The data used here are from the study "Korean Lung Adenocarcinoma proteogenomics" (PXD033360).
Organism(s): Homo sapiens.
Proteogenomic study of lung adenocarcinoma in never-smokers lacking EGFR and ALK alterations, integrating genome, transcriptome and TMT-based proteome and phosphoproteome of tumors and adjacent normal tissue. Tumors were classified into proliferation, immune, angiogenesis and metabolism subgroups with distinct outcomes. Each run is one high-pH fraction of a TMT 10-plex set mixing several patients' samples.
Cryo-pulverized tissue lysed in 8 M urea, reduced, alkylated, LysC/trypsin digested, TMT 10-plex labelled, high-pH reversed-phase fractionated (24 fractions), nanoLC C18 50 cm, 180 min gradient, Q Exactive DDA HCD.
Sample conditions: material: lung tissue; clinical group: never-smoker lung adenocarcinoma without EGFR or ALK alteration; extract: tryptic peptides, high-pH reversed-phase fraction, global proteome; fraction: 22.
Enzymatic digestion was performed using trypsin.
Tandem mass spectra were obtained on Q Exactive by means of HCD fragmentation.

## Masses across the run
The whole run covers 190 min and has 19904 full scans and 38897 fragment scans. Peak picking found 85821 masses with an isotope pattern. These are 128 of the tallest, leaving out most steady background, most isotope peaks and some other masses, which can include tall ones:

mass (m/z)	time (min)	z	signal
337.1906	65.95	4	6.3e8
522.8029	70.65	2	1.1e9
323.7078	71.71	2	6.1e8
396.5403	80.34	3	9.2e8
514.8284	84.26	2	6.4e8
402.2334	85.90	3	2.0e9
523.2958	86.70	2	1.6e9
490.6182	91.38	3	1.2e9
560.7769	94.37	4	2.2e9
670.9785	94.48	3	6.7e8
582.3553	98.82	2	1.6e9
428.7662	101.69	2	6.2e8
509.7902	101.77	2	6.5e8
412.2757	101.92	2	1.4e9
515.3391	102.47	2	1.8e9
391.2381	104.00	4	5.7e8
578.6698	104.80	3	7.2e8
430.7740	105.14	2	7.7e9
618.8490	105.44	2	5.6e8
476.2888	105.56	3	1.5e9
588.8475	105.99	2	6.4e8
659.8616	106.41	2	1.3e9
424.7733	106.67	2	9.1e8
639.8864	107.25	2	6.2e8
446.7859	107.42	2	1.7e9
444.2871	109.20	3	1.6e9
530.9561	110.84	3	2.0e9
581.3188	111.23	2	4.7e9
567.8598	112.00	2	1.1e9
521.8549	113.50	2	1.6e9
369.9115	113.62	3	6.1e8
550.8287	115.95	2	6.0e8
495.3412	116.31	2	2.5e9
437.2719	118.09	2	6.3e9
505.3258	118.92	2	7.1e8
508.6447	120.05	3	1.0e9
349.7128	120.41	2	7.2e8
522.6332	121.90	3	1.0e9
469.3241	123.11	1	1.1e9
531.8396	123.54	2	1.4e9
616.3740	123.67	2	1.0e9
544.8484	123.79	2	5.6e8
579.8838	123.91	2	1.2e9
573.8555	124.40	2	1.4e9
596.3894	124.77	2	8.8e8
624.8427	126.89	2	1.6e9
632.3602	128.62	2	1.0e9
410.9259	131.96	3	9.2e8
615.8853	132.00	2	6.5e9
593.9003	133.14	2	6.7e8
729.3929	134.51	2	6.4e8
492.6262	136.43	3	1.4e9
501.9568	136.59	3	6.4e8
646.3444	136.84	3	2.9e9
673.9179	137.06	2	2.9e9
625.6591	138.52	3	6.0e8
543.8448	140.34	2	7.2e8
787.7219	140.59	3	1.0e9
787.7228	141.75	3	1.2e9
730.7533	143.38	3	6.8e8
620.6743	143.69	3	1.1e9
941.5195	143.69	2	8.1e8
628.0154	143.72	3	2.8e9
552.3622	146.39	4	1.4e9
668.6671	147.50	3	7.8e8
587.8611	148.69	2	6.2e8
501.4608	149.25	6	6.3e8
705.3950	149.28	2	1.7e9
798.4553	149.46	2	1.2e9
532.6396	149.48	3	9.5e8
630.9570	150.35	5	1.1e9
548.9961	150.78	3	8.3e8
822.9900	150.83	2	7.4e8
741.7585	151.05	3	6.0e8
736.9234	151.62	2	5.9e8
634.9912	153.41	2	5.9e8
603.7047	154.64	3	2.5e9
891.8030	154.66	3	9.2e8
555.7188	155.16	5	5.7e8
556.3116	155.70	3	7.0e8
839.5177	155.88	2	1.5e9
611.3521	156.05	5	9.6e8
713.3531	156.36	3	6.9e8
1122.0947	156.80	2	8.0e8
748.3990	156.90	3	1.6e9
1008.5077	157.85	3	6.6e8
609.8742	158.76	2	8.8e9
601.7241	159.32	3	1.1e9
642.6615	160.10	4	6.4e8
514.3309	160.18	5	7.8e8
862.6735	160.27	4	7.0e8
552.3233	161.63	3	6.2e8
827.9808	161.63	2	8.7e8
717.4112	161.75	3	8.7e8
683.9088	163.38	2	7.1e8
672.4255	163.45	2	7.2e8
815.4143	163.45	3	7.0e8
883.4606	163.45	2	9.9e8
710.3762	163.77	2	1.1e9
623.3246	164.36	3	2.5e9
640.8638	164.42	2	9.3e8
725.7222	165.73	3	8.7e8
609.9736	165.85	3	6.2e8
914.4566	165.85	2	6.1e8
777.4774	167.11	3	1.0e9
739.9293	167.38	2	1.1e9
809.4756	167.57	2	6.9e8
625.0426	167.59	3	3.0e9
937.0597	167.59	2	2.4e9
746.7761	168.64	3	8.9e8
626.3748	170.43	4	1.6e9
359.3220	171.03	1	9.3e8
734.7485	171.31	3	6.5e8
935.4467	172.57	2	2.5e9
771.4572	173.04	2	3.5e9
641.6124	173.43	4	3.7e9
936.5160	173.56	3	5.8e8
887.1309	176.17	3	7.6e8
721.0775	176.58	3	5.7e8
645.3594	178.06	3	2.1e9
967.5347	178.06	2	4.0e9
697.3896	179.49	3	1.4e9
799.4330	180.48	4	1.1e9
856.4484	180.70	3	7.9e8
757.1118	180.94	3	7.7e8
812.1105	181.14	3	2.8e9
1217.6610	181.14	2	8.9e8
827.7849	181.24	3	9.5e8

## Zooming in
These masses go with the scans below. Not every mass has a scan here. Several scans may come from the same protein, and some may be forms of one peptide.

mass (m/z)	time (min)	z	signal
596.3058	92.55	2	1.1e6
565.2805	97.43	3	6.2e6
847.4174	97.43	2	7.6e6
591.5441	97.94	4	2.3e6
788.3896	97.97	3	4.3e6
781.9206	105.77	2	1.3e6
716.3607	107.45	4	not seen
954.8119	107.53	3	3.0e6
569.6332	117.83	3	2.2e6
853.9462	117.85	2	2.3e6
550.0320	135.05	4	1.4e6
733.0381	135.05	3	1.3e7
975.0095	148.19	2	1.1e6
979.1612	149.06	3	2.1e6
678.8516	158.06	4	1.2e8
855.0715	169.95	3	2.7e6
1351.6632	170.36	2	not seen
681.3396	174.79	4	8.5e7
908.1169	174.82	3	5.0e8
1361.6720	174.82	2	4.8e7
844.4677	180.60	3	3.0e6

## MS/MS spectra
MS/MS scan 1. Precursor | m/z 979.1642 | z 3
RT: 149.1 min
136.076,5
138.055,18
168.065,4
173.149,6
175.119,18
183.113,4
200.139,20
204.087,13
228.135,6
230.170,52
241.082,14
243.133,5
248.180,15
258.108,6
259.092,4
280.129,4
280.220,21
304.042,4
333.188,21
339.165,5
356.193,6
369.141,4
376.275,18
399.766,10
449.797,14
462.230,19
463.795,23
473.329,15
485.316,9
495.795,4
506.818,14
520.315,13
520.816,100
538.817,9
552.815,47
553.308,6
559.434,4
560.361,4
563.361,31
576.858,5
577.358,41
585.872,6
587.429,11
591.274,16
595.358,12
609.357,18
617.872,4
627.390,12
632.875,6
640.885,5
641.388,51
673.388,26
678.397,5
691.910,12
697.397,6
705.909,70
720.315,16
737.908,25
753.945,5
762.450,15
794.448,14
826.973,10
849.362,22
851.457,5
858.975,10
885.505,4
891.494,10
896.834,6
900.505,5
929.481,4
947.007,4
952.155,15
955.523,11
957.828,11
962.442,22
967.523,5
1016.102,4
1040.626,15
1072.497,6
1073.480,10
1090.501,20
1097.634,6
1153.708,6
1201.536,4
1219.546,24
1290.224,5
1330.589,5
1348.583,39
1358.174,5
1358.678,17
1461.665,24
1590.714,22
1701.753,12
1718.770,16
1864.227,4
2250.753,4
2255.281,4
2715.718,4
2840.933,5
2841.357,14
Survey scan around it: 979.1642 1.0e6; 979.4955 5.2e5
Proposed sequence: [+229.1629]-K[+229.1629]M[+15.9949]QQNIQELEEQLEEEESAR (prob. 99%)
Protein: Myosin-9 (MYH9, P35579)
Fragment annotation: 175.119 y1, 230.170 tag ion, 333.188 y3, 356.193 int QNI, 462.230 y4, 495.795 b4^2, 552.815 b5^2, 559.434 a1, 587.429 b1, 591.274 y5, 609.357 b6^2, 673.388 b7^2, 720.315 y6, 737.908 b8^2, 794.448 b9^2, 849.362 y7, 858.975 b10^2, 957.828 precursor-CH4SO^3, 962.442 y8, 1040.626 b5-CH4SO, 1072.497 y9-H2O, 1073.480 y9-NH3, 1090.501 y9, 1153.708 b6-CH4SO, 1201.536 y10-H2O, 1219.546 y10, 1348.583 y11, 1461.665 y12, 1590.714 y13, 1701.753 y14-NH3, 1718.770 y14

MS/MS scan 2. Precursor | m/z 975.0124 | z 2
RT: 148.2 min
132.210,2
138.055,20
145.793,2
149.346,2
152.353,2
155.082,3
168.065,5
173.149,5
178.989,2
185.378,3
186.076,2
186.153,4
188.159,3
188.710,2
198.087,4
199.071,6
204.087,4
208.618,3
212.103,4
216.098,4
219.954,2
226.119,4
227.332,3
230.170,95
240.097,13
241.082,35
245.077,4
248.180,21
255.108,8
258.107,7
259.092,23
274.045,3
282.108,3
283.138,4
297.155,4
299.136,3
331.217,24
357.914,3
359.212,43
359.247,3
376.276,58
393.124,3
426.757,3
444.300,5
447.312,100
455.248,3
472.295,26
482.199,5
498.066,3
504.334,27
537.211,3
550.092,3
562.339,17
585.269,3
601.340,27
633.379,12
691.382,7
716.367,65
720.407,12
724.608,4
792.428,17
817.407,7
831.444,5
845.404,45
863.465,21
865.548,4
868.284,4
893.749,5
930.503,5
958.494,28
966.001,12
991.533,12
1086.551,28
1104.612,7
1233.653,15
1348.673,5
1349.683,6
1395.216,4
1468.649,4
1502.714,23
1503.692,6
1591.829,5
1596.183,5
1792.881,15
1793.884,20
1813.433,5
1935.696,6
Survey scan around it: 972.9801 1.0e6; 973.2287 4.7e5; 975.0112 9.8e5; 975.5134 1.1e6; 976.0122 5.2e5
Proposed sequence: [+229.1629]-ELEDELQATEDAK[+229.1629] (prob. 99%)
Protein: Myosin-9 (MYH9, P35579) (or a close relative)
Fragment annotation: 230.170 tag ion, 245.077 int ED, 331.217 a1, 359.212 b1, 359.247 y1-NH3, 376.276 y1, 444.300 a2, 447.312 y2, 472.295 b2, 562.339 y3, 601.340 b3, 691.382 y4, 716.367 b4, 792.428 y5, 845.404 b5, 863.465 y6, 930.503 a6, 958.494 b6, 966.001 precursor-H2O^2, 991.533 y7, 1086.551 b7, 1104.612 y8, 1233.653 y9, 1348.673 y10, 1349.683 y10 isotope, 1502.714 b11

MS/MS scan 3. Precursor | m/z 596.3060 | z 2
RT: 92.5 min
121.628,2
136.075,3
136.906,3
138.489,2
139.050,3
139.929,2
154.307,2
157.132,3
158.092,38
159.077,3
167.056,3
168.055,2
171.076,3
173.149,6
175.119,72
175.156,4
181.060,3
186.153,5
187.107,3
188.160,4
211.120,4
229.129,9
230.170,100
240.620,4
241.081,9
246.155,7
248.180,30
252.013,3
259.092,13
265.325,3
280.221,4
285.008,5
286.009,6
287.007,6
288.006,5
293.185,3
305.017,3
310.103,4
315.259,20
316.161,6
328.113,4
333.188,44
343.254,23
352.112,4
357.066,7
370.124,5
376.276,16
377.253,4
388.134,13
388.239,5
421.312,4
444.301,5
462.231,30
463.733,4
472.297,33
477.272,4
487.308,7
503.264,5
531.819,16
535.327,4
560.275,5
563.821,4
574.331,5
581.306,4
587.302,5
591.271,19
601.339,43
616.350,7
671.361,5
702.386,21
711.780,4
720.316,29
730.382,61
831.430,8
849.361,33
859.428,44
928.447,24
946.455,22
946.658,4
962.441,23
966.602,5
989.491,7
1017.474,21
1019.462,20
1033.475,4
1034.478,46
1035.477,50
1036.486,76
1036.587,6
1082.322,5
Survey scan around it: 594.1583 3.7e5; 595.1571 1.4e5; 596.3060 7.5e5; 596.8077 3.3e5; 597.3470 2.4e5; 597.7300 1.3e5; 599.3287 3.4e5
Against scan 1, the neutral mass is about 1743.87 Da lighter. Shared peaks include scan 1's y1, y3, y4, y5, y6 and y7.
Proposed sequence: [+229.1629]-LEEEESAR (prob. 99%)
Protein: Myosin-9 (MYH9, P35579)
Fragment annotation: 158.092 y1-NH3, 159.077 int SA, 175.119 y1, 229.129 y2-NH3, 230.170 tag ion, 241.081 int EE-H2O, 246.155 y2, 259.092 int EE, 315.259 a1, 316.161 y3-NH3, 333.188 y3, 343.254 b1, 370.124 int EEE-H2O, 388.134 int EEE, 444.301 a2, 462.231 y4, 472.297 b2, 587.302 precursor-H2O^2, 591.271 y5, 601.339 b3, 702.386 a4, 720.316 y6, 730.382 b4, 831.430 a5, 849.361 y7, 859.428 b5, 928.447 b6-H2O, 946.455 b6

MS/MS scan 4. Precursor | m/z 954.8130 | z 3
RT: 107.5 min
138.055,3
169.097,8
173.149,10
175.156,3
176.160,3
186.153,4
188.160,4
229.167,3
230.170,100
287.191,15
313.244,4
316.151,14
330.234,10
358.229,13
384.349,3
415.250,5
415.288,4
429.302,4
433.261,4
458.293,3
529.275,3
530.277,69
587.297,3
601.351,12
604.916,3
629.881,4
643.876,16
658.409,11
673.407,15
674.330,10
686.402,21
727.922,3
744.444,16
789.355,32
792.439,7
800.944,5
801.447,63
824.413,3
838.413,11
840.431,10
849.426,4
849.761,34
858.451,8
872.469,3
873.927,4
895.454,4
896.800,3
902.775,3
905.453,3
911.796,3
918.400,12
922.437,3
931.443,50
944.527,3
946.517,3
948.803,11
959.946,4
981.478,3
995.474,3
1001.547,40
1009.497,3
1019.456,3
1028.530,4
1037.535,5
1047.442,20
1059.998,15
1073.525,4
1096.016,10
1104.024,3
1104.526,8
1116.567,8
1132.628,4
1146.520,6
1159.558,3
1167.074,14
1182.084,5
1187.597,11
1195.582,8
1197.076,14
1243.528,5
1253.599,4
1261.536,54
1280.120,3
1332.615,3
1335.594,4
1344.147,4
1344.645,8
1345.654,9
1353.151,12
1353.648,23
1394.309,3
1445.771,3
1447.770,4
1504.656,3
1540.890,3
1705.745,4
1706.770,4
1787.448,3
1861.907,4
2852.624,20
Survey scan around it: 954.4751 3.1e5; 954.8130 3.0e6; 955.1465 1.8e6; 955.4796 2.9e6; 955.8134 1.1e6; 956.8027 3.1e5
Proposed sequence: [+229.1629]-GAGDGSDEEVDGK[+229.1629]ADGAEAK[+229.1629]PAE (prob. 99%)
Protein: Myosin-9 (MYH9, P35579)
Fragment annotation: 169.097 int PA, 230.170 tag ion, 287.191 b1, 316.151 y3, 330.234 a2, 358.229 b2, 415.250 b3, 415.288 int GK[+229.1629], 429.302 int K[+229.1629]A, 530.277 b4, 587.297 b5, 601.351 int DGK[+229.1629]A, 673.407 y4, 674.330 b6, 744.444 y5, 789.355 b7, 792.439 y12-H2O^2, 801.447 y12^2, 838.413 b13^2, 873.927 b14^2, 918.400 b8, 922.437 b15-H2O^2, 931.443 b15^2, 944.527 y7, 948.803 precursor-H2O^3, 959.946 b16^2, 995.474 b17^2, 1001.547 y8, 1028.530 y16-H2O^2, 1037.535 y16^2, 1047.442 b9, 1059.998 b18^2, 1116.567 y9, 1146.520 b10, 1167.074 y19^2, 1243.528 b11-H2O, 1261.536 b11

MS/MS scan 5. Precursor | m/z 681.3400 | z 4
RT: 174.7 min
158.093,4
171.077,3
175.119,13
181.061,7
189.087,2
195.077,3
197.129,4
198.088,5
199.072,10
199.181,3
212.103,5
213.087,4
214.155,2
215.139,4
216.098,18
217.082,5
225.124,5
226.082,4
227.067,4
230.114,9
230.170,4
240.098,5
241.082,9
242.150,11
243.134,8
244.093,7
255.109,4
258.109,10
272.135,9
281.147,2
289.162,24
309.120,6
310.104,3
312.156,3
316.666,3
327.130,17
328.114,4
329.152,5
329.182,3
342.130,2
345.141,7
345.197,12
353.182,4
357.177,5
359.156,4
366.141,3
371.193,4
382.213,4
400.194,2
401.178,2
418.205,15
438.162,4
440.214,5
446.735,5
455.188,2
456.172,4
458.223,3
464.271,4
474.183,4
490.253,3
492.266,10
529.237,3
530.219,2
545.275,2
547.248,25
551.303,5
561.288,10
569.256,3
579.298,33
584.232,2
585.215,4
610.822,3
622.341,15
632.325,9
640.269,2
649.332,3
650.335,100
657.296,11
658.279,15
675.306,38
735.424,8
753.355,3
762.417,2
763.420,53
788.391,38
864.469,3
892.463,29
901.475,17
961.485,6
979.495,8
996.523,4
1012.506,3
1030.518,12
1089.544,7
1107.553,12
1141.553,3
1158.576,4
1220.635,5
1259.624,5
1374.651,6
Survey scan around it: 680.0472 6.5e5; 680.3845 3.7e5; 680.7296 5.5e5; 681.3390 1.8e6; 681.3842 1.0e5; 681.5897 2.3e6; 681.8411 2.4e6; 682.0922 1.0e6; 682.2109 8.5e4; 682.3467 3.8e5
Proposed sequence: [+229.1629]-DFSALESQLQDTQELLQEENR (prob. 99%)
Protein: Myosin-9 (MYH9, P35579)
Fragment annotation: 158.093 y1-NH3, 175.119 y1, 189.087 int ES-CO, 198.088 int SQ-H2O, 199.072 int ES-H2O, 212.103 int TQ-H2O, 214.155 int QL-CO, 215.139 int LE-CO, 216.098 int SQ, 217.082 int ES, 225.124 int LE-H2O, 230.114 int TQ, 230.170 tag ion, 240.098 int QE-H2O, 242.150 int QL, 243.134 int LE, 244.093 int QD, 258.109 int QE, 272.135 y2-NH3, 289.162 y2, 327.130 int ESQ-H2O, 329.152 y5-H2O^2, 329.182 int SQL, 345.141 int ESQ, 345.197 b1, 353.182 int QEL-H2O, 357.177 int LQD, 359.156 int TQE, 371.193 int QEL, 400.194 y3-H2O, 401.178 y3-NH3, 418.205 y3, 458.223 int LESQ, 464.271 a2, 474.183 int DTQE, 492.266 b2, 529.237 y4-H2O, 530.219 y4-NH3, 547.248 y4, 551.303 a3, 561.288 b3-H2O, 579.298 b3, 622.341 a4, 632.325 b4-H2O, 650.335 b4, 657.296 y5-H2O, 658.279 y5-NH3, 675.306 y5, 735.424 a5, 763.420 b5, 788.391 y6, 864.469 a6, 892.463 b6, 901.475 y7, 961.485 b7-H2O, 979.495 b7, 1012.506 y8-H2O, 1030.518 y8, 1089.544 b8-H2O, 1107.553 b8, 1141.553 y9-NH3, 1158.576 y9, 1220.635 b9, 1259.624 y10, 1374.651 y11

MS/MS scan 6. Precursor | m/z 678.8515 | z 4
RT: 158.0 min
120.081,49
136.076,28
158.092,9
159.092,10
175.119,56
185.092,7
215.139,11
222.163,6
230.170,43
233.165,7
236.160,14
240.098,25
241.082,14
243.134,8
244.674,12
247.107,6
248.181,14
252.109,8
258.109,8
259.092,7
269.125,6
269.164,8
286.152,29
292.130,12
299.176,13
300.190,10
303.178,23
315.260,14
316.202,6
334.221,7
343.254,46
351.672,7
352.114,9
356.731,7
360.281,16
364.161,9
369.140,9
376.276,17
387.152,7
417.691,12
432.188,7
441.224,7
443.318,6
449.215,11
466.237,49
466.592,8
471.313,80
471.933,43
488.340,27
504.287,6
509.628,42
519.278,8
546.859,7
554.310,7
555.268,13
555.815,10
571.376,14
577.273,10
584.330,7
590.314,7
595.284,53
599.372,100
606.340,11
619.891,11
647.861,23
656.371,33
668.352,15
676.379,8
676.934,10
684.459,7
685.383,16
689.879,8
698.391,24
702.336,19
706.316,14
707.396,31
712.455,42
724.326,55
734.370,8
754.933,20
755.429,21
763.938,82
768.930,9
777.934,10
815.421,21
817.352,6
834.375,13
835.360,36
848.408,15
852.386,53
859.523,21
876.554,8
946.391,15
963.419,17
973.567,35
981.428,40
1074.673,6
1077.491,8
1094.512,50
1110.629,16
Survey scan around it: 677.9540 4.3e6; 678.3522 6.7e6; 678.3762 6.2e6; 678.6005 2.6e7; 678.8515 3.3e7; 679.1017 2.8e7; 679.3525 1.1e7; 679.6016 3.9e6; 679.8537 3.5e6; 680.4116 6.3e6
Proposed sequence: [+229.1629]-LQQLFNHTM[+15.9949]FILEQEEYQR (prob. 90%)
Protein: Myosin-9 (MYH9, P35579) (or a close relative)
Fragment annotation: 120.081 Imm-F, 136.076 Imm-Y, 158.092 y1-NH3, 175.119 y1, 215.139 int LE-CO, 230.170 tag ion, 240.098 int EQ-H2O, 241.082 int EE-H2O, 243.134 int LE, 252.109 int NH, 258.109 int EQ, 259.092 int EE, 286.152 y2-NH3, 292.130 int YQ, 303.178 y2, 315.260 a1, 343.254 b1, 369.140 int EQE-H2O, 387.152 int EQE, 417.691 y6-H2O^2, 443.318 a2, 449.215 y3-NH3, 466.237 y3, 471.313 b2, 555.815 b7^2, 571.376 a3, 577.273 y4-H2O, 595.284 y4, 599.372 b3, 606.340 b8^2, 684.459 a4, 706.316 y5-H2O, 712.455 b4, 724.326 y5, 834.375 y6-H2O, 835.360 y6-NH3, 852.386 y6, 859.523 b5, 963.419 y7-H2O, 973.567 b6, 981.428 y7, 1077.491 y8-NH3, 1094.512 y8, 1110.629 b7

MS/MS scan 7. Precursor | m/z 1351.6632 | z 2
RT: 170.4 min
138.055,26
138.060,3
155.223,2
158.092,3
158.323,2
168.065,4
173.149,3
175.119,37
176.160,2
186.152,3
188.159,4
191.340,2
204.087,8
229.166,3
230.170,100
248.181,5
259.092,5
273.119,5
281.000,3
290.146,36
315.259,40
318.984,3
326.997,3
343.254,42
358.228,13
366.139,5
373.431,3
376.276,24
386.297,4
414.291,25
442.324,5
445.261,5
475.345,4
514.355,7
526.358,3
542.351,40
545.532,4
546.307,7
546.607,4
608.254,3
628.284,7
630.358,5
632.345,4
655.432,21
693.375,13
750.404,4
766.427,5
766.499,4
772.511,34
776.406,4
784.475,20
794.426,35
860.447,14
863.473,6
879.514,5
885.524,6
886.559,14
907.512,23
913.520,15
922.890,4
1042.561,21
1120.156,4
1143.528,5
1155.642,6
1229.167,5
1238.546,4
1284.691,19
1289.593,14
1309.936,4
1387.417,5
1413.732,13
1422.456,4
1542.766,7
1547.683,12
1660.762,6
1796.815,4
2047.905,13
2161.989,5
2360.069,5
Proposed sequence: [+229.1629]-IAQLEEELEEEQGN[+0.9840]TELINDR (prob. 95%)
Protein: Myosin-9 (MYH9, P35579)
Fragment annotation: 158.092 y1-NH3, 175.119 y1, 230.170 tag ion, 259.092 int EE, 273.119 y2-NH3, 290.146 y2, 315.259 a1, 343.254 b1, 386.297 a2, 414.291 b2, 514.355 a3, 542.351 b3, 630.358 y5, 655.432 b4, 784.475 b5, 860.447 y7, 885.524 a6, 913.520 b6, 1042.561 b7, 1143.528 y10-NH3, 1155.642 b8, 1284.691 b9, 1289.593 y11, 1413.732 b10, 1542.766 b11, 1547.683 y13, 1660.762 y14, 2047.905 y17, 2360.069 y20

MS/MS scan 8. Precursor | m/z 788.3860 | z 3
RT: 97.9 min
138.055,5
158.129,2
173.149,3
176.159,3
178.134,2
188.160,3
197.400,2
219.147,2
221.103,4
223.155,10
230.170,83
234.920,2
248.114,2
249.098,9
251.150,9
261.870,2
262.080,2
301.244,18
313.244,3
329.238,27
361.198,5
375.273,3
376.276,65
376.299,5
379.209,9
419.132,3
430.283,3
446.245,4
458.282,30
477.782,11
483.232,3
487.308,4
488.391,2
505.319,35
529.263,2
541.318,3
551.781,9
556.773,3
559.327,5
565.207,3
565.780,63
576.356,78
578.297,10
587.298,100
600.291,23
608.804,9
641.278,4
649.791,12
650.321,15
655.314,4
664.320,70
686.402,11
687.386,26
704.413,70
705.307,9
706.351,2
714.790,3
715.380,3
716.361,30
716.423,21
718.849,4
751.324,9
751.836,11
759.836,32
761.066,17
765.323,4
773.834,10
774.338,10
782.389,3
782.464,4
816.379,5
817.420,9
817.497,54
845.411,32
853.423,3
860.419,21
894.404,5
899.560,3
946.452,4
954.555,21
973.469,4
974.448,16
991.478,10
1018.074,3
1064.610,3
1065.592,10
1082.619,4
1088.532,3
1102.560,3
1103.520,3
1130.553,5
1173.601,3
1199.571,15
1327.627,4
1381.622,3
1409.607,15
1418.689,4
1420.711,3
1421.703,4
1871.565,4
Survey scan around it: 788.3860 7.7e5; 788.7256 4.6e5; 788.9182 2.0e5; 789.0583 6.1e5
Proposed sequence: [+229.1629]-VEEEEERC[+47.9847]QHLQAEK[+229.1629] (prob. 90%)
Protein: Myosin-9 (MYH9, P35579)
Fragment annotation: 223.155 int HL-CO, 230.170 tag ion, 251.150 int HL, 301.244 a1, 329.238 b1, 376.276 y1, 379.209 int QHL, 430.283 a2, 458.282 b2, 477.782 y6^2, 487.308 y2-H2O, 505.319 y2, 556.773 b7-H2O^2, 559.327 a3, 565.207 int ERC[+47.9847]Q, 565.780 b7^2, 576.356 y3, 641.278 b8^2, 686.402 y4-H2O, 687.386 y4-NH3, 704.413 y4, 705.307 b9^2, 716.361 b4, 765.323 b10-NH3^2, 773.834 b10^2, 774.338 b10^2 isotope, 782.389 precursor-H2O^3, 817.420 a5, 817.497 y5, 845.411 b5, 894.404 b12^2, 946.452 a6, 954.555 y6, 974.448 b6, 1064.610 y7-H2O, 1065.592 y7-NH3, 1082.619 y7, 1102.560 a7, 1130.553 b7, 1409.607 b9

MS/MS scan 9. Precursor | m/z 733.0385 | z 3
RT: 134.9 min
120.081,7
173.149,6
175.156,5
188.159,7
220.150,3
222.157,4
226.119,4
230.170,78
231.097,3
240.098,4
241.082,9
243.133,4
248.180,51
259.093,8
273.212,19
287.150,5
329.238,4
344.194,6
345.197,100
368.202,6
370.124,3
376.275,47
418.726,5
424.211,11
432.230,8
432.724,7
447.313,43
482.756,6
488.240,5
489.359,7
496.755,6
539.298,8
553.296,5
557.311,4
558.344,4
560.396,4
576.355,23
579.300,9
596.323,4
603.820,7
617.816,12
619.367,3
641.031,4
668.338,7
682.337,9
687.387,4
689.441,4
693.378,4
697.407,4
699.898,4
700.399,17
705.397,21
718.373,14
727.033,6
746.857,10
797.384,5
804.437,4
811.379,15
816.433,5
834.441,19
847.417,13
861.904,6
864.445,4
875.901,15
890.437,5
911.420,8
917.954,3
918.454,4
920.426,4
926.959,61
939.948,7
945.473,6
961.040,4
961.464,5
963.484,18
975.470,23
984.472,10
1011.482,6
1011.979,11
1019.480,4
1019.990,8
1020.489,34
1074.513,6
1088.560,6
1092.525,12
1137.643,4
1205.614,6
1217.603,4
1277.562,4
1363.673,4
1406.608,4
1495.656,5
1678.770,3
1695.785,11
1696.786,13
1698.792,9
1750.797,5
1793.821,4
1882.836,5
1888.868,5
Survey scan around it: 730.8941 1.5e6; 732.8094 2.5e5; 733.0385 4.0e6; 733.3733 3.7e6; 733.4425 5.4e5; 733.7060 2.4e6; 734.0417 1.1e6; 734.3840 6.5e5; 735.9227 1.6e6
Proposed sequence: [+229.1629]-N[+0.9840]SFREQLEEEEEAK[+229.1629] (prob. 99%)
Protein: Myosin-9 (MYH9, P35579)
Fragment annotation: 120.081 Imm-F, 230.170 tag ion, 231.097 int EE-CO, 241.082 int EE-H2O, 243.133 int LE, 259.093 int EE, 344.194 y4-H2O^2, 345.197 b1, 368.202 b4^2, 376.275 y1, 424.211 b5-NH3^2, 432.230 b2, 432.724 b5^2, 447.313 y2, 488.240 b6-NH3^2, 496.755 b6^2, 553.296 b7^2, 558.344 y3-H2O, 576.355 y3, 579.300 b3, 617.816 b8^2, 682.337 b9^2, 687.387 y4-H2O, 705.397 y4, 718.373 b4-NH3, 727.033 precursor-H2O^3, 746.857 b10^2, 811.379 b11^2, 816.433 y5-H2O, 834.441 y5, 847.417 b5-NH3, 864.445 b5, 875.901 b12^2, 911.420 b13^2, 917.954 y13-H2O^2, 918.454 y13-NH3^2, 926.959 y13^2, 945.473 y6-H2O, 963.484 y6, 975.470 b6-NH3, 1074.513 y7-H2O, 1088.560 b7-NH3, 1092.525 y7, 1205.614 y8, 1217.603 b8-NH3, 1363.673 b9, 1750.797 b12

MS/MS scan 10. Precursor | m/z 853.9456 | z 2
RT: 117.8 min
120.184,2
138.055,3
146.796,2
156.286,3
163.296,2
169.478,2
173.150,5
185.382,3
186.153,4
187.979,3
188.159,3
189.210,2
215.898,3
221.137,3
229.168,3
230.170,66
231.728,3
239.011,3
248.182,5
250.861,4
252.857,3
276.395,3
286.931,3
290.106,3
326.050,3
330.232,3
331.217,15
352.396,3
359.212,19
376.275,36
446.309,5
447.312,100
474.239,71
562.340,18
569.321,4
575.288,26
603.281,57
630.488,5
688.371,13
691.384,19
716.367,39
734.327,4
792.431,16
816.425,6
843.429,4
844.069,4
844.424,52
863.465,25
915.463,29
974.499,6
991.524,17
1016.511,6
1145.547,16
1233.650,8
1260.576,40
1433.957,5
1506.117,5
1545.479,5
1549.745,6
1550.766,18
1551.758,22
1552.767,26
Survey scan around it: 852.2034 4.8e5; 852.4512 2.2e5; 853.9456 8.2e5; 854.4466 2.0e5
Relative to scan 2, the neutral mass is about 242.13 Da lighter. Recurring here: that scan's y1, y2, y3, y4, y5, y6, y7 and y9. Shifted by that mass: scan 2's b4 to 474.239 (b2 here), b5 to 603.281 (b3 here), b6 to 716.367 (b4 here), b7 to 844.424 (b5 here), b11 to 1260.576 (b9 here).
Proposed sequence: [+229.1629]-EDELQATEDAK[+229.1629] (prob. 99%)
Protein: Myosin-9 (MYH9, P35579) (or a close relative)
Fragment annotation: 230.170 tag ion, 331.217 a1, 359.212 b1, 376.275 y1, 447.312 y2, 474.239 b2, 562.340 y3, 575.288 a3, 603.281 b3, 688.371 a4, 691.384 y4, 716.367 b4, 792.431 y5, 816.425 a5, 844.424 b5, 863.465 y6, 915.463 b6, 974.499 y7-NH3, 991.524 y7, 1016.511 b7, 1145.547 b8, 1233.650 y9, 1260.576 b9

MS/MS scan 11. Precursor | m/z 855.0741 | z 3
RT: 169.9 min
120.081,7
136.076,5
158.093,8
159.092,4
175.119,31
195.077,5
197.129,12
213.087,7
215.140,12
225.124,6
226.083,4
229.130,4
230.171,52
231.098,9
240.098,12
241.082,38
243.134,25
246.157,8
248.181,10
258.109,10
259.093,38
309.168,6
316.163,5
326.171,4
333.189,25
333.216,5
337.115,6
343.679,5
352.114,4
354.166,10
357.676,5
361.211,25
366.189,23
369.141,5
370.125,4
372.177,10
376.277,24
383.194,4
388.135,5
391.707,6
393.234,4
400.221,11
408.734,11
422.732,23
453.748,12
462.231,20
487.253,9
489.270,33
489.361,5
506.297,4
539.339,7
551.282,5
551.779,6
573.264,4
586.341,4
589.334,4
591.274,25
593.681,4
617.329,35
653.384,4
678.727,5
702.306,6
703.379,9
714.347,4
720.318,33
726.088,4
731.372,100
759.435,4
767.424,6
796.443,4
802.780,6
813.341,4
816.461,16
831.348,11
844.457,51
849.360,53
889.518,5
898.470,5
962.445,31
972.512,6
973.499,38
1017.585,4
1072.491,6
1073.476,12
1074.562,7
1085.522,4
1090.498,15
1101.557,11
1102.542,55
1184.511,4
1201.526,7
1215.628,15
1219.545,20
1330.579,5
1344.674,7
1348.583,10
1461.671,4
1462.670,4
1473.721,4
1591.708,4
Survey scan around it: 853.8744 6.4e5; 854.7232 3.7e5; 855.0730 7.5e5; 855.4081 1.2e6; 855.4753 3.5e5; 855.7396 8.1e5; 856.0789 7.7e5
Against scan 3, this peptide measures about 1371.60 Da heavier. Recurring here: scan 3's y1, y2, y3, y4, y5, y6 and y7.
Proposed sequence: [+229.1629]-MQQNIQ[+0.9840]ELEEQLEEEESAR (prob. 99%)
Protein: Myosin-9 (MYH9, P35579)
Fragment annotation: 158.093 y1-NH3, 175.119 y1, 215.140 int IQ[+0.9840]-CO, 229.130 y2-NH3, 230.171 tag ion, 231.098 int Q[+0.9840]E-CO, 240.098 int EQ-H2O, 241.082 int Q[+0.9840]E-H2O, 243.134 int IQ[+0.9840], 246.157 y2, 258.109 int EQ, 259.093 int Q[+0.9840]E, 316.163 y3-NH3, 333.189 y3, 333.216 a1, 354.166 int IQ[+0.9840]E-H2O, 361.211 b1, 370.125 int EEE-H2O, 372.177 int IQ[+0.9840]E, 388.135 int EEE, 462.231 y4, 489.270 b2, 573.264 y5-H2O, 589.334 a3, 591.274 y5, 617.329 b3, 702.306 y6-H2O, 703.379 a4, 714.347 b4-NH3, 720.318 y6, 731.372 b4, 816.461 a5, 831.348 y7-H2O, 844.457 b5, 849.360 y7, 962.445 y8, 973.499 b6, 1072.491 y9-H2O, 1073.476 y9-NH3, 1085.522 b7-NH3, 1090.498 y9, 1102.542 b7, 1201.526 y10-H2O, 1215.628 b8, 1219.545 y10, 1330.579 y11-H2O, 1344.674 b9, 1348.583 y11, 1461.671 y12, 1462.670 y12 isotope, 1473.721 b10

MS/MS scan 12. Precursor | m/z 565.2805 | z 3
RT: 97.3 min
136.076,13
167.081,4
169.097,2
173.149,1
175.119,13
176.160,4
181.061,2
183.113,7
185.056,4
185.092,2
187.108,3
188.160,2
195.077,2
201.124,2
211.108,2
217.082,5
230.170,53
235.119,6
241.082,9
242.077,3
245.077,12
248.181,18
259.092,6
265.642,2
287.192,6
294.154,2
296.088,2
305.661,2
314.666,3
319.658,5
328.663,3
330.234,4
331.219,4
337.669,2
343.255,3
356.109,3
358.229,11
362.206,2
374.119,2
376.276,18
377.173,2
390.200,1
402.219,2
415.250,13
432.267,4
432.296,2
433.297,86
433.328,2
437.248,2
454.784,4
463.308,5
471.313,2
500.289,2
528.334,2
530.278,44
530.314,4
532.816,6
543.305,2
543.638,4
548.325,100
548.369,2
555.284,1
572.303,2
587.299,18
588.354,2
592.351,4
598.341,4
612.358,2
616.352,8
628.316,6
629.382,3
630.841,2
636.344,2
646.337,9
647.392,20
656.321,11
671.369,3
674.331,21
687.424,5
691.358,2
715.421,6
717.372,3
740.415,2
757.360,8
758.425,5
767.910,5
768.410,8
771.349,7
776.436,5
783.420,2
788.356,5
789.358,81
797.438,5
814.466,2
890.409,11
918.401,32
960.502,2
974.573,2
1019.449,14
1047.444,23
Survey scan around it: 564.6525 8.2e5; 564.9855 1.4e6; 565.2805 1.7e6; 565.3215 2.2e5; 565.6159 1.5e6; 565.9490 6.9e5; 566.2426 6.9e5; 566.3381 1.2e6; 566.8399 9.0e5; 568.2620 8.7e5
Compared with scan 4, this peptide measures about 1168.60 Da lighter. The peaks in common include that scan's b2, b3, b4, b5, b6, b7, b8 and b9.
Proposed sequence: [+229.1629]-GAGDGSDEEVDGK[+229.1629] (prob. 99%)
Protein: Myosin-9 (MYH9, P35579)
Fragment annotation: 217.082 int DE-CO, 230.170 tag ion, 241.082 int EE-H2O, 245.077 int DE, 259.092 int EE, 287.192 b1, 330.234 a2, 356.109 int DEE-H2O, 358.229 b2, 374.119 int DEE, 376.276 y1, 415.250 b3, 433.297 y2, 530.278 b4, 530.314 y3-H2O, 548.325 y3, 587.299 b5, 629.382 y4-H2O, 646.337 a6, 647.392 y4, 656.321 b6-H2O, 674.331 b6, 758.425 y5-H2O, 771.349 b7-H2O, 776.436 y5, 789.358 b7, 890.409 a8, 918.401 b8, 1019.449 a9, 1047.444 b9

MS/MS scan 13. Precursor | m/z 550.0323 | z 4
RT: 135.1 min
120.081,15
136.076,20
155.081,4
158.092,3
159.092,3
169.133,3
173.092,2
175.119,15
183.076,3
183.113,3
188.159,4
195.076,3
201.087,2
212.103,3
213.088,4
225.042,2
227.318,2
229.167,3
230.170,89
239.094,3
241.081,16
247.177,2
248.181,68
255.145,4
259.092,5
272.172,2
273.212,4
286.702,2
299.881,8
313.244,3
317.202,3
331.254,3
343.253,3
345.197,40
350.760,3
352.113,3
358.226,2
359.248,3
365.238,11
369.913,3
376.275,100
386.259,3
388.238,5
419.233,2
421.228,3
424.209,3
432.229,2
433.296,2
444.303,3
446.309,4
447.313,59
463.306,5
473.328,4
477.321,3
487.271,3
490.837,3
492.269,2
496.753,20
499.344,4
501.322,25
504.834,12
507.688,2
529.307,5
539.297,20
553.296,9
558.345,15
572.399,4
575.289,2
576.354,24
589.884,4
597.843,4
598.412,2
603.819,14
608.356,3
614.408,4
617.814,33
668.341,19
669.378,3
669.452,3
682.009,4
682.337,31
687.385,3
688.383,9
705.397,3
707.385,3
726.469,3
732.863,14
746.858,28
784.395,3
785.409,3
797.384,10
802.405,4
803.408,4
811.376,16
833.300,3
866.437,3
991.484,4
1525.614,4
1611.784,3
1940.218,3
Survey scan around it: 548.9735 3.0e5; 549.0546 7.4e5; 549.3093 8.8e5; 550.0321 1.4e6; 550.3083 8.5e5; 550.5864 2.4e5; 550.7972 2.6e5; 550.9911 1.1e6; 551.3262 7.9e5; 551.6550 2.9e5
The same neutral mass as scan 9, at another charge and at about the same time. Shared peaks include scan 9's b8^2, b9^2, b10^2, b11^2, y1, y2, y3 and y4.
Proposed sequence: [+229.1629]-N[+0.9840]SFREQLEEEEEAK[+229.1629] (prob. 99%)
Protein: Myosin-9 (MYH9, P35579)
Fragment annotation: 120.081 Imm-F, 173.092 int EA-CO, 183.076 int EA-H2O, 201.087 int EA, 230.170 tag ion, 241.081 int EE-H2O, 259.092 int EE, 317.202 a1, 345.197 b1, 359.248 y1-NH3, 376.275 y1, 424.209 b5-NH3^2, 432.229 b2, 447.313 y2, 496.753 b6^2, 553.296 b7^2, 558.345 y3-H2O, 576.354 y3, 617.814 b8^2, 682.337 b9^2, 687.385 y4-H2O, 705.397 y4, 746.858 b10^2, 811.376 b11^2

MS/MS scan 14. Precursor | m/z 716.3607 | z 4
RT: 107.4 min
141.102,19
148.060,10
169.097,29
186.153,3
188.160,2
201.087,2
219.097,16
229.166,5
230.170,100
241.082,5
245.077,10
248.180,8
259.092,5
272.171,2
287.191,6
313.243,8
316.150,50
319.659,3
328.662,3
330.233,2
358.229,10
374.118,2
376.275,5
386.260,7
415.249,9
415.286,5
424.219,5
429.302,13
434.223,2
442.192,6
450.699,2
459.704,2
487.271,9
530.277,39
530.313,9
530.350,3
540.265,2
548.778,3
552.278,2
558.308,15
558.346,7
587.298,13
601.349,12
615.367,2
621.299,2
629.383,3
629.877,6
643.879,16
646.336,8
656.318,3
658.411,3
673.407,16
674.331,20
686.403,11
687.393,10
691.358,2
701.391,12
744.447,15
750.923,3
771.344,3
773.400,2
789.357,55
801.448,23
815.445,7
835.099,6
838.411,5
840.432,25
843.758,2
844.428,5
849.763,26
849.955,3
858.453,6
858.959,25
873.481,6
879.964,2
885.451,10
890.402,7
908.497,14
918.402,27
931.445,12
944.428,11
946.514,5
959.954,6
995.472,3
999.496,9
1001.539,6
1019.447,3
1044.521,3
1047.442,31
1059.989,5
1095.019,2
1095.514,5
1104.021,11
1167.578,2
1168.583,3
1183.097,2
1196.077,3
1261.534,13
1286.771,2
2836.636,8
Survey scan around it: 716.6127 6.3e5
Same neutral mass as scan 4, at another charge and at about the same time. The peaks in common include scan 4's b16^2, b17^2, b18^2, y3, y4, y5, y8 and y12^2.
Proposed sequence: [+229.1629]-GAGDGSDEEVDGK[+229.1629]ADGAEAK[+229.1629]PAE (prob. 99%)
Protein: Myosin-9 (MYH9, P35579)
Fragment annotation: 141.102 int PA-CO, 148.060 y1, 169.097 int PA, 201.087 y2-H2O, 219.097 y2, 230.170 tag ion, 241.082 int EE-H2O, 245.077 int DE, 259.092 int EE, 287.191 b1, 316.150 y3, 330.233 a2, 358.229 b2, 374.118 int DEE, 415.249 b3, 415.286 int GK[+229.1629], 429.302 int K[+229.1629]A, 530.277 b4, 530.313 int DGK[+229.1629], 558.346 int EAK[+229.1629], 587.298 b5, 601.349 int DGK[+229.1629]A, 629.383 int VDGK[+229.1629], 646.336 a6, 656.318 b6-H2O, 673.407 y4, 674.331 b6, 744.447 y5, 771.344 b7-H2O, 789.357 b7, 801.448 y12^2, 838.411 b13^2, 849.763 b20^3, 849.955 y13-H2O^2, 858.959 y13^2, 873.481 y6, 890.402 a8, 908.497 y14^2, 918.402 b8, 931.445 b15^2, 959.954 b16^2, 995.472 b17^2, 1001.539 y8, 1019.447 a9, 1047.442 b9, 1059.989 b18^2, 1095.514 b19^2, 1261.534 b11

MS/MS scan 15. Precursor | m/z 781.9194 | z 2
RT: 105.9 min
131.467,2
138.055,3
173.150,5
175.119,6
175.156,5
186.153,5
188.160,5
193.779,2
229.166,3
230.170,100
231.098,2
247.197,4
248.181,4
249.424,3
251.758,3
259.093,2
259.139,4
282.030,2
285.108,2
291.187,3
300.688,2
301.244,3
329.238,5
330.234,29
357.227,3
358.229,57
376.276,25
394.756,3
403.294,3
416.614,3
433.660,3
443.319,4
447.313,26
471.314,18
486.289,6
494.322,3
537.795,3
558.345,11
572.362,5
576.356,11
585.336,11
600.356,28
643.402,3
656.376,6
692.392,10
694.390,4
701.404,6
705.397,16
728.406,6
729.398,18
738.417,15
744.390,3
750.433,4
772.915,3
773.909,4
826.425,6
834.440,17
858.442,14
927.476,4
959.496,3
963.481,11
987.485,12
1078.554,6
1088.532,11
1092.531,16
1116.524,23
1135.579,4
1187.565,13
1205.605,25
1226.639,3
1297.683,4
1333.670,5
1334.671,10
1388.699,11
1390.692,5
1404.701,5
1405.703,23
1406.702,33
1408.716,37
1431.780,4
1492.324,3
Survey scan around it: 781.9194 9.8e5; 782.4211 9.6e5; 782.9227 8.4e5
Against scan 9, the neutral mass is about 634.27 Da lighter. Shared peaks include that scan's y1, y2, y3, y4, y5, y6, y7 and y8. Shifted by that mass: that scan's b9 to 729.398 (b4 here), b12 to 1116.524 (b7 here).
Proposed sequence: [+229.1629]-QLEEEEEAK[+229.1629] (prob. 99%)
Protein: Myosin-9 (MYH9, P35579)
Fragment annotation: 230.170 tag ion, 231.098 int EE-CO, 259.093 int EE, 330.234 a1, 358.229 b1, 376.276 y1, 443.319 a2, 447.313 y2, 471.314 b2, 558.345 y3-H2O, 572.362 a3, 576.356 y3, 600.356 b3, 701.404 a4, 705.397 y4, 729.398 b4, 772.915 precursor-H2O^2, 834.440 y5, 858.442 b5, 963.481 y6, 987.485 b6, 1088.532 a7, 1092.531 y7, 1116.524 b7, 1187.565 b8, 1205.605 y8

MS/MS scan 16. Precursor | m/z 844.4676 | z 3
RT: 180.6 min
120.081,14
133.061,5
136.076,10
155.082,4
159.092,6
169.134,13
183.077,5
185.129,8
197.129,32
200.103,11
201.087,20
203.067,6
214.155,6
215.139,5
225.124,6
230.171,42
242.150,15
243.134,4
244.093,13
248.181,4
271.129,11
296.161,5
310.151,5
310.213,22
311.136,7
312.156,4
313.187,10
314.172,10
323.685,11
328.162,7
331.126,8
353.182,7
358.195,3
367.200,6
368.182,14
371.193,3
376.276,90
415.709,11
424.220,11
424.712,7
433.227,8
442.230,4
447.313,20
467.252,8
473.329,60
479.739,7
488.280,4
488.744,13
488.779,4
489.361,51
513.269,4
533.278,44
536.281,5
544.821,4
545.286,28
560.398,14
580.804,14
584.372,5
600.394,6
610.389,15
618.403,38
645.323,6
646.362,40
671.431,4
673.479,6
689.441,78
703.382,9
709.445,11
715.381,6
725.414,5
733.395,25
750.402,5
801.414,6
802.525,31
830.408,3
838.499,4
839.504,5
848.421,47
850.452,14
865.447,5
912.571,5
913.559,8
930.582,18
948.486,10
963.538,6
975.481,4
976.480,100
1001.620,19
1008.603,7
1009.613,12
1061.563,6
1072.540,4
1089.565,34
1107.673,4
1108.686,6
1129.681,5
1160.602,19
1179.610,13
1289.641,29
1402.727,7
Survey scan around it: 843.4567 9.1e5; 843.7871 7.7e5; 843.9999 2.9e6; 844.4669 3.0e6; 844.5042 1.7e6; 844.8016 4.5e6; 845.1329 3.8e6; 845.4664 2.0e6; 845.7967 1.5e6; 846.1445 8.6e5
Proposed sequence: [+229.1629]-STDLSDQIAELQAQIAELK[+229.1629] (prob. 99%)
Protein: Myosin-9 (MYH9, P35579)
Fragment annotation: 183.077 int AE-H2O, 185.129 int IA, 200.103 int QA, 201.087 int AE, 203.067 int SD, 214.155 int QI-CO, 215.139 int EL-CO, 225.124 int EL-H2O, 230.171 tag ion, 242.150 int QI, 243.134 int EL, 244.093 int DQ, 296.161 int IAE-H2O, 313.187 int QIA, 314.172 int IAE, 328.162 int QAQ, 331.126 int SDQ, 353.182 int ELQ-H2O, 371.193 int ELQ, 376.276 y1, 442.230 int QIAE, 489.361 y2, 533.278 b3, 600.394 y3-H2O, 618.403 y3, 646.362 b4, 671.431 y4-H2O, 689.441 y4, 715.381 b5-H2O, 733.395 b5, 802.525 y5, 830.408 b6-H2O, 848.421 b6, 912.571 y6-H2O, 913.559 y6-NH3, 930.582 y6, 948.486 a7, 976.480 b7, 1001.620 y7, 1061.563 a8, 1072.540 b8-NH3, 1089.565 b8, 1129.681 y8, 1160.602 b9, 1289.641 b10, 1402.727 b11

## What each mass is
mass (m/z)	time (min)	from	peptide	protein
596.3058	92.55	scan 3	[+229.1629]-LEEEESAR	MYH9
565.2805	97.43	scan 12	[+229.1629]-GAGDGSDEEVDGK[+229.1629]	MYH9
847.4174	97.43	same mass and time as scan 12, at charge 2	[+229.1629]-GAGDGSDEEVDGK[+229.1629]	MYH9
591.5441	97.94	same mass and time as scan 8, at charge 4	[+229.1629]-VEEEEERC[+47.9847]QHLQAEK[+229.1629]	MYH9
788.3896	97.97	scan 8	[+229.1629]-VEEEEERC[+47.9847]QHLQAEK[+229.1629]	MYH9
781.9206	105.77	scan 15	[+229.1629]-QLEEEEEAK[+229.1629]	MYH9
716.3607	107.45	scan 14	[+229.1629]-GAGDGSDEEVDGK[+229.1629]ADGAEAK[+229.1629]PAE	MYH9
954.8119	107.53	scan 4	[+229.1629]-GAGDGSDEEVDGK[+229.1629]ADGAEAK[+229.1629]PAE	MYH9
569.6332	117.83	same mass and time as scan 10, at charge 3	[+229.1629]-EDELQATEDAK[+229.1629]	MYH9 (or a close relative)
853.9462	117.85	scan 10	[+229.1629]-EDELQATEDAK[+229.1629]	MYH9 (or a close relative)
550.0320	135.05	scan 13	[+229.1629]-N[+0.9840]SFREQLEEEEEAK[+229.1629]	MYH9
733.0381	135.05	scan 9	[+229.1629]-N[+0.9840]SFREQLEEEEEAK[+229.1629]	MYH9
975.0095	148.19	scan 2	[+229.1629]-ELEDELQATEDAK[+229.1629]	MYH9 (or a close relative)
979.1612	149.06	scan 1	[+229.1629]-K[+229.1629]M[+15.9949]QQNIQELEEQLEEEESAR	MYH9
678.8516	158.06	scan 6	[+229.1629]-LQQLFNHTM[+15.9949]FILEQEEYQR	MYH9 (or a close relative)
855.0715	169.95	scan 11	[+229.1629]-MQQNIQ[+0.9840]ELEEQLEEEESAR	MYH9
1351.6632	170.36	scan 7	[+229.1629]-IAQLEEELEEEQGN[+0.9840]TELINDR	MYH9
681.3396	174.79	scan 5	[+229.1629]-DFSALESQLQDTQELLQEENR	MYH9
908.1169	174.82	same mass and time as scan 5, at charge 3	[+229.1629]-DFSALESQLQDTQELLQEENR	MYH9
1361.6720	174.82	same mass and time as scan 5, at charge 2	[+229.1629]-DFSALESQLQDTQELLQEENR	MYH9
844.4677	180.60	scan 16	[+229.1629]-STDLSDQIAELQAQIAELK[+229.1629]	MYH9

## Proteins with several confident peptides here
- Scans 1, 2, 3, 4, 5, 6, 7, 8, 9, 10, 11, 12, 13, 14, 15 and 16: 14 peptides of Myosin-9 (MYH9, P35579). These scans cover residues 476-494, 924-938, 940-959, 1057-1075, 1302-1322, 1339-1352, 1543-1555, 1731-1751 and 1938-1960 of its 1960 residues. 3 of the peptides could also come from a close relative.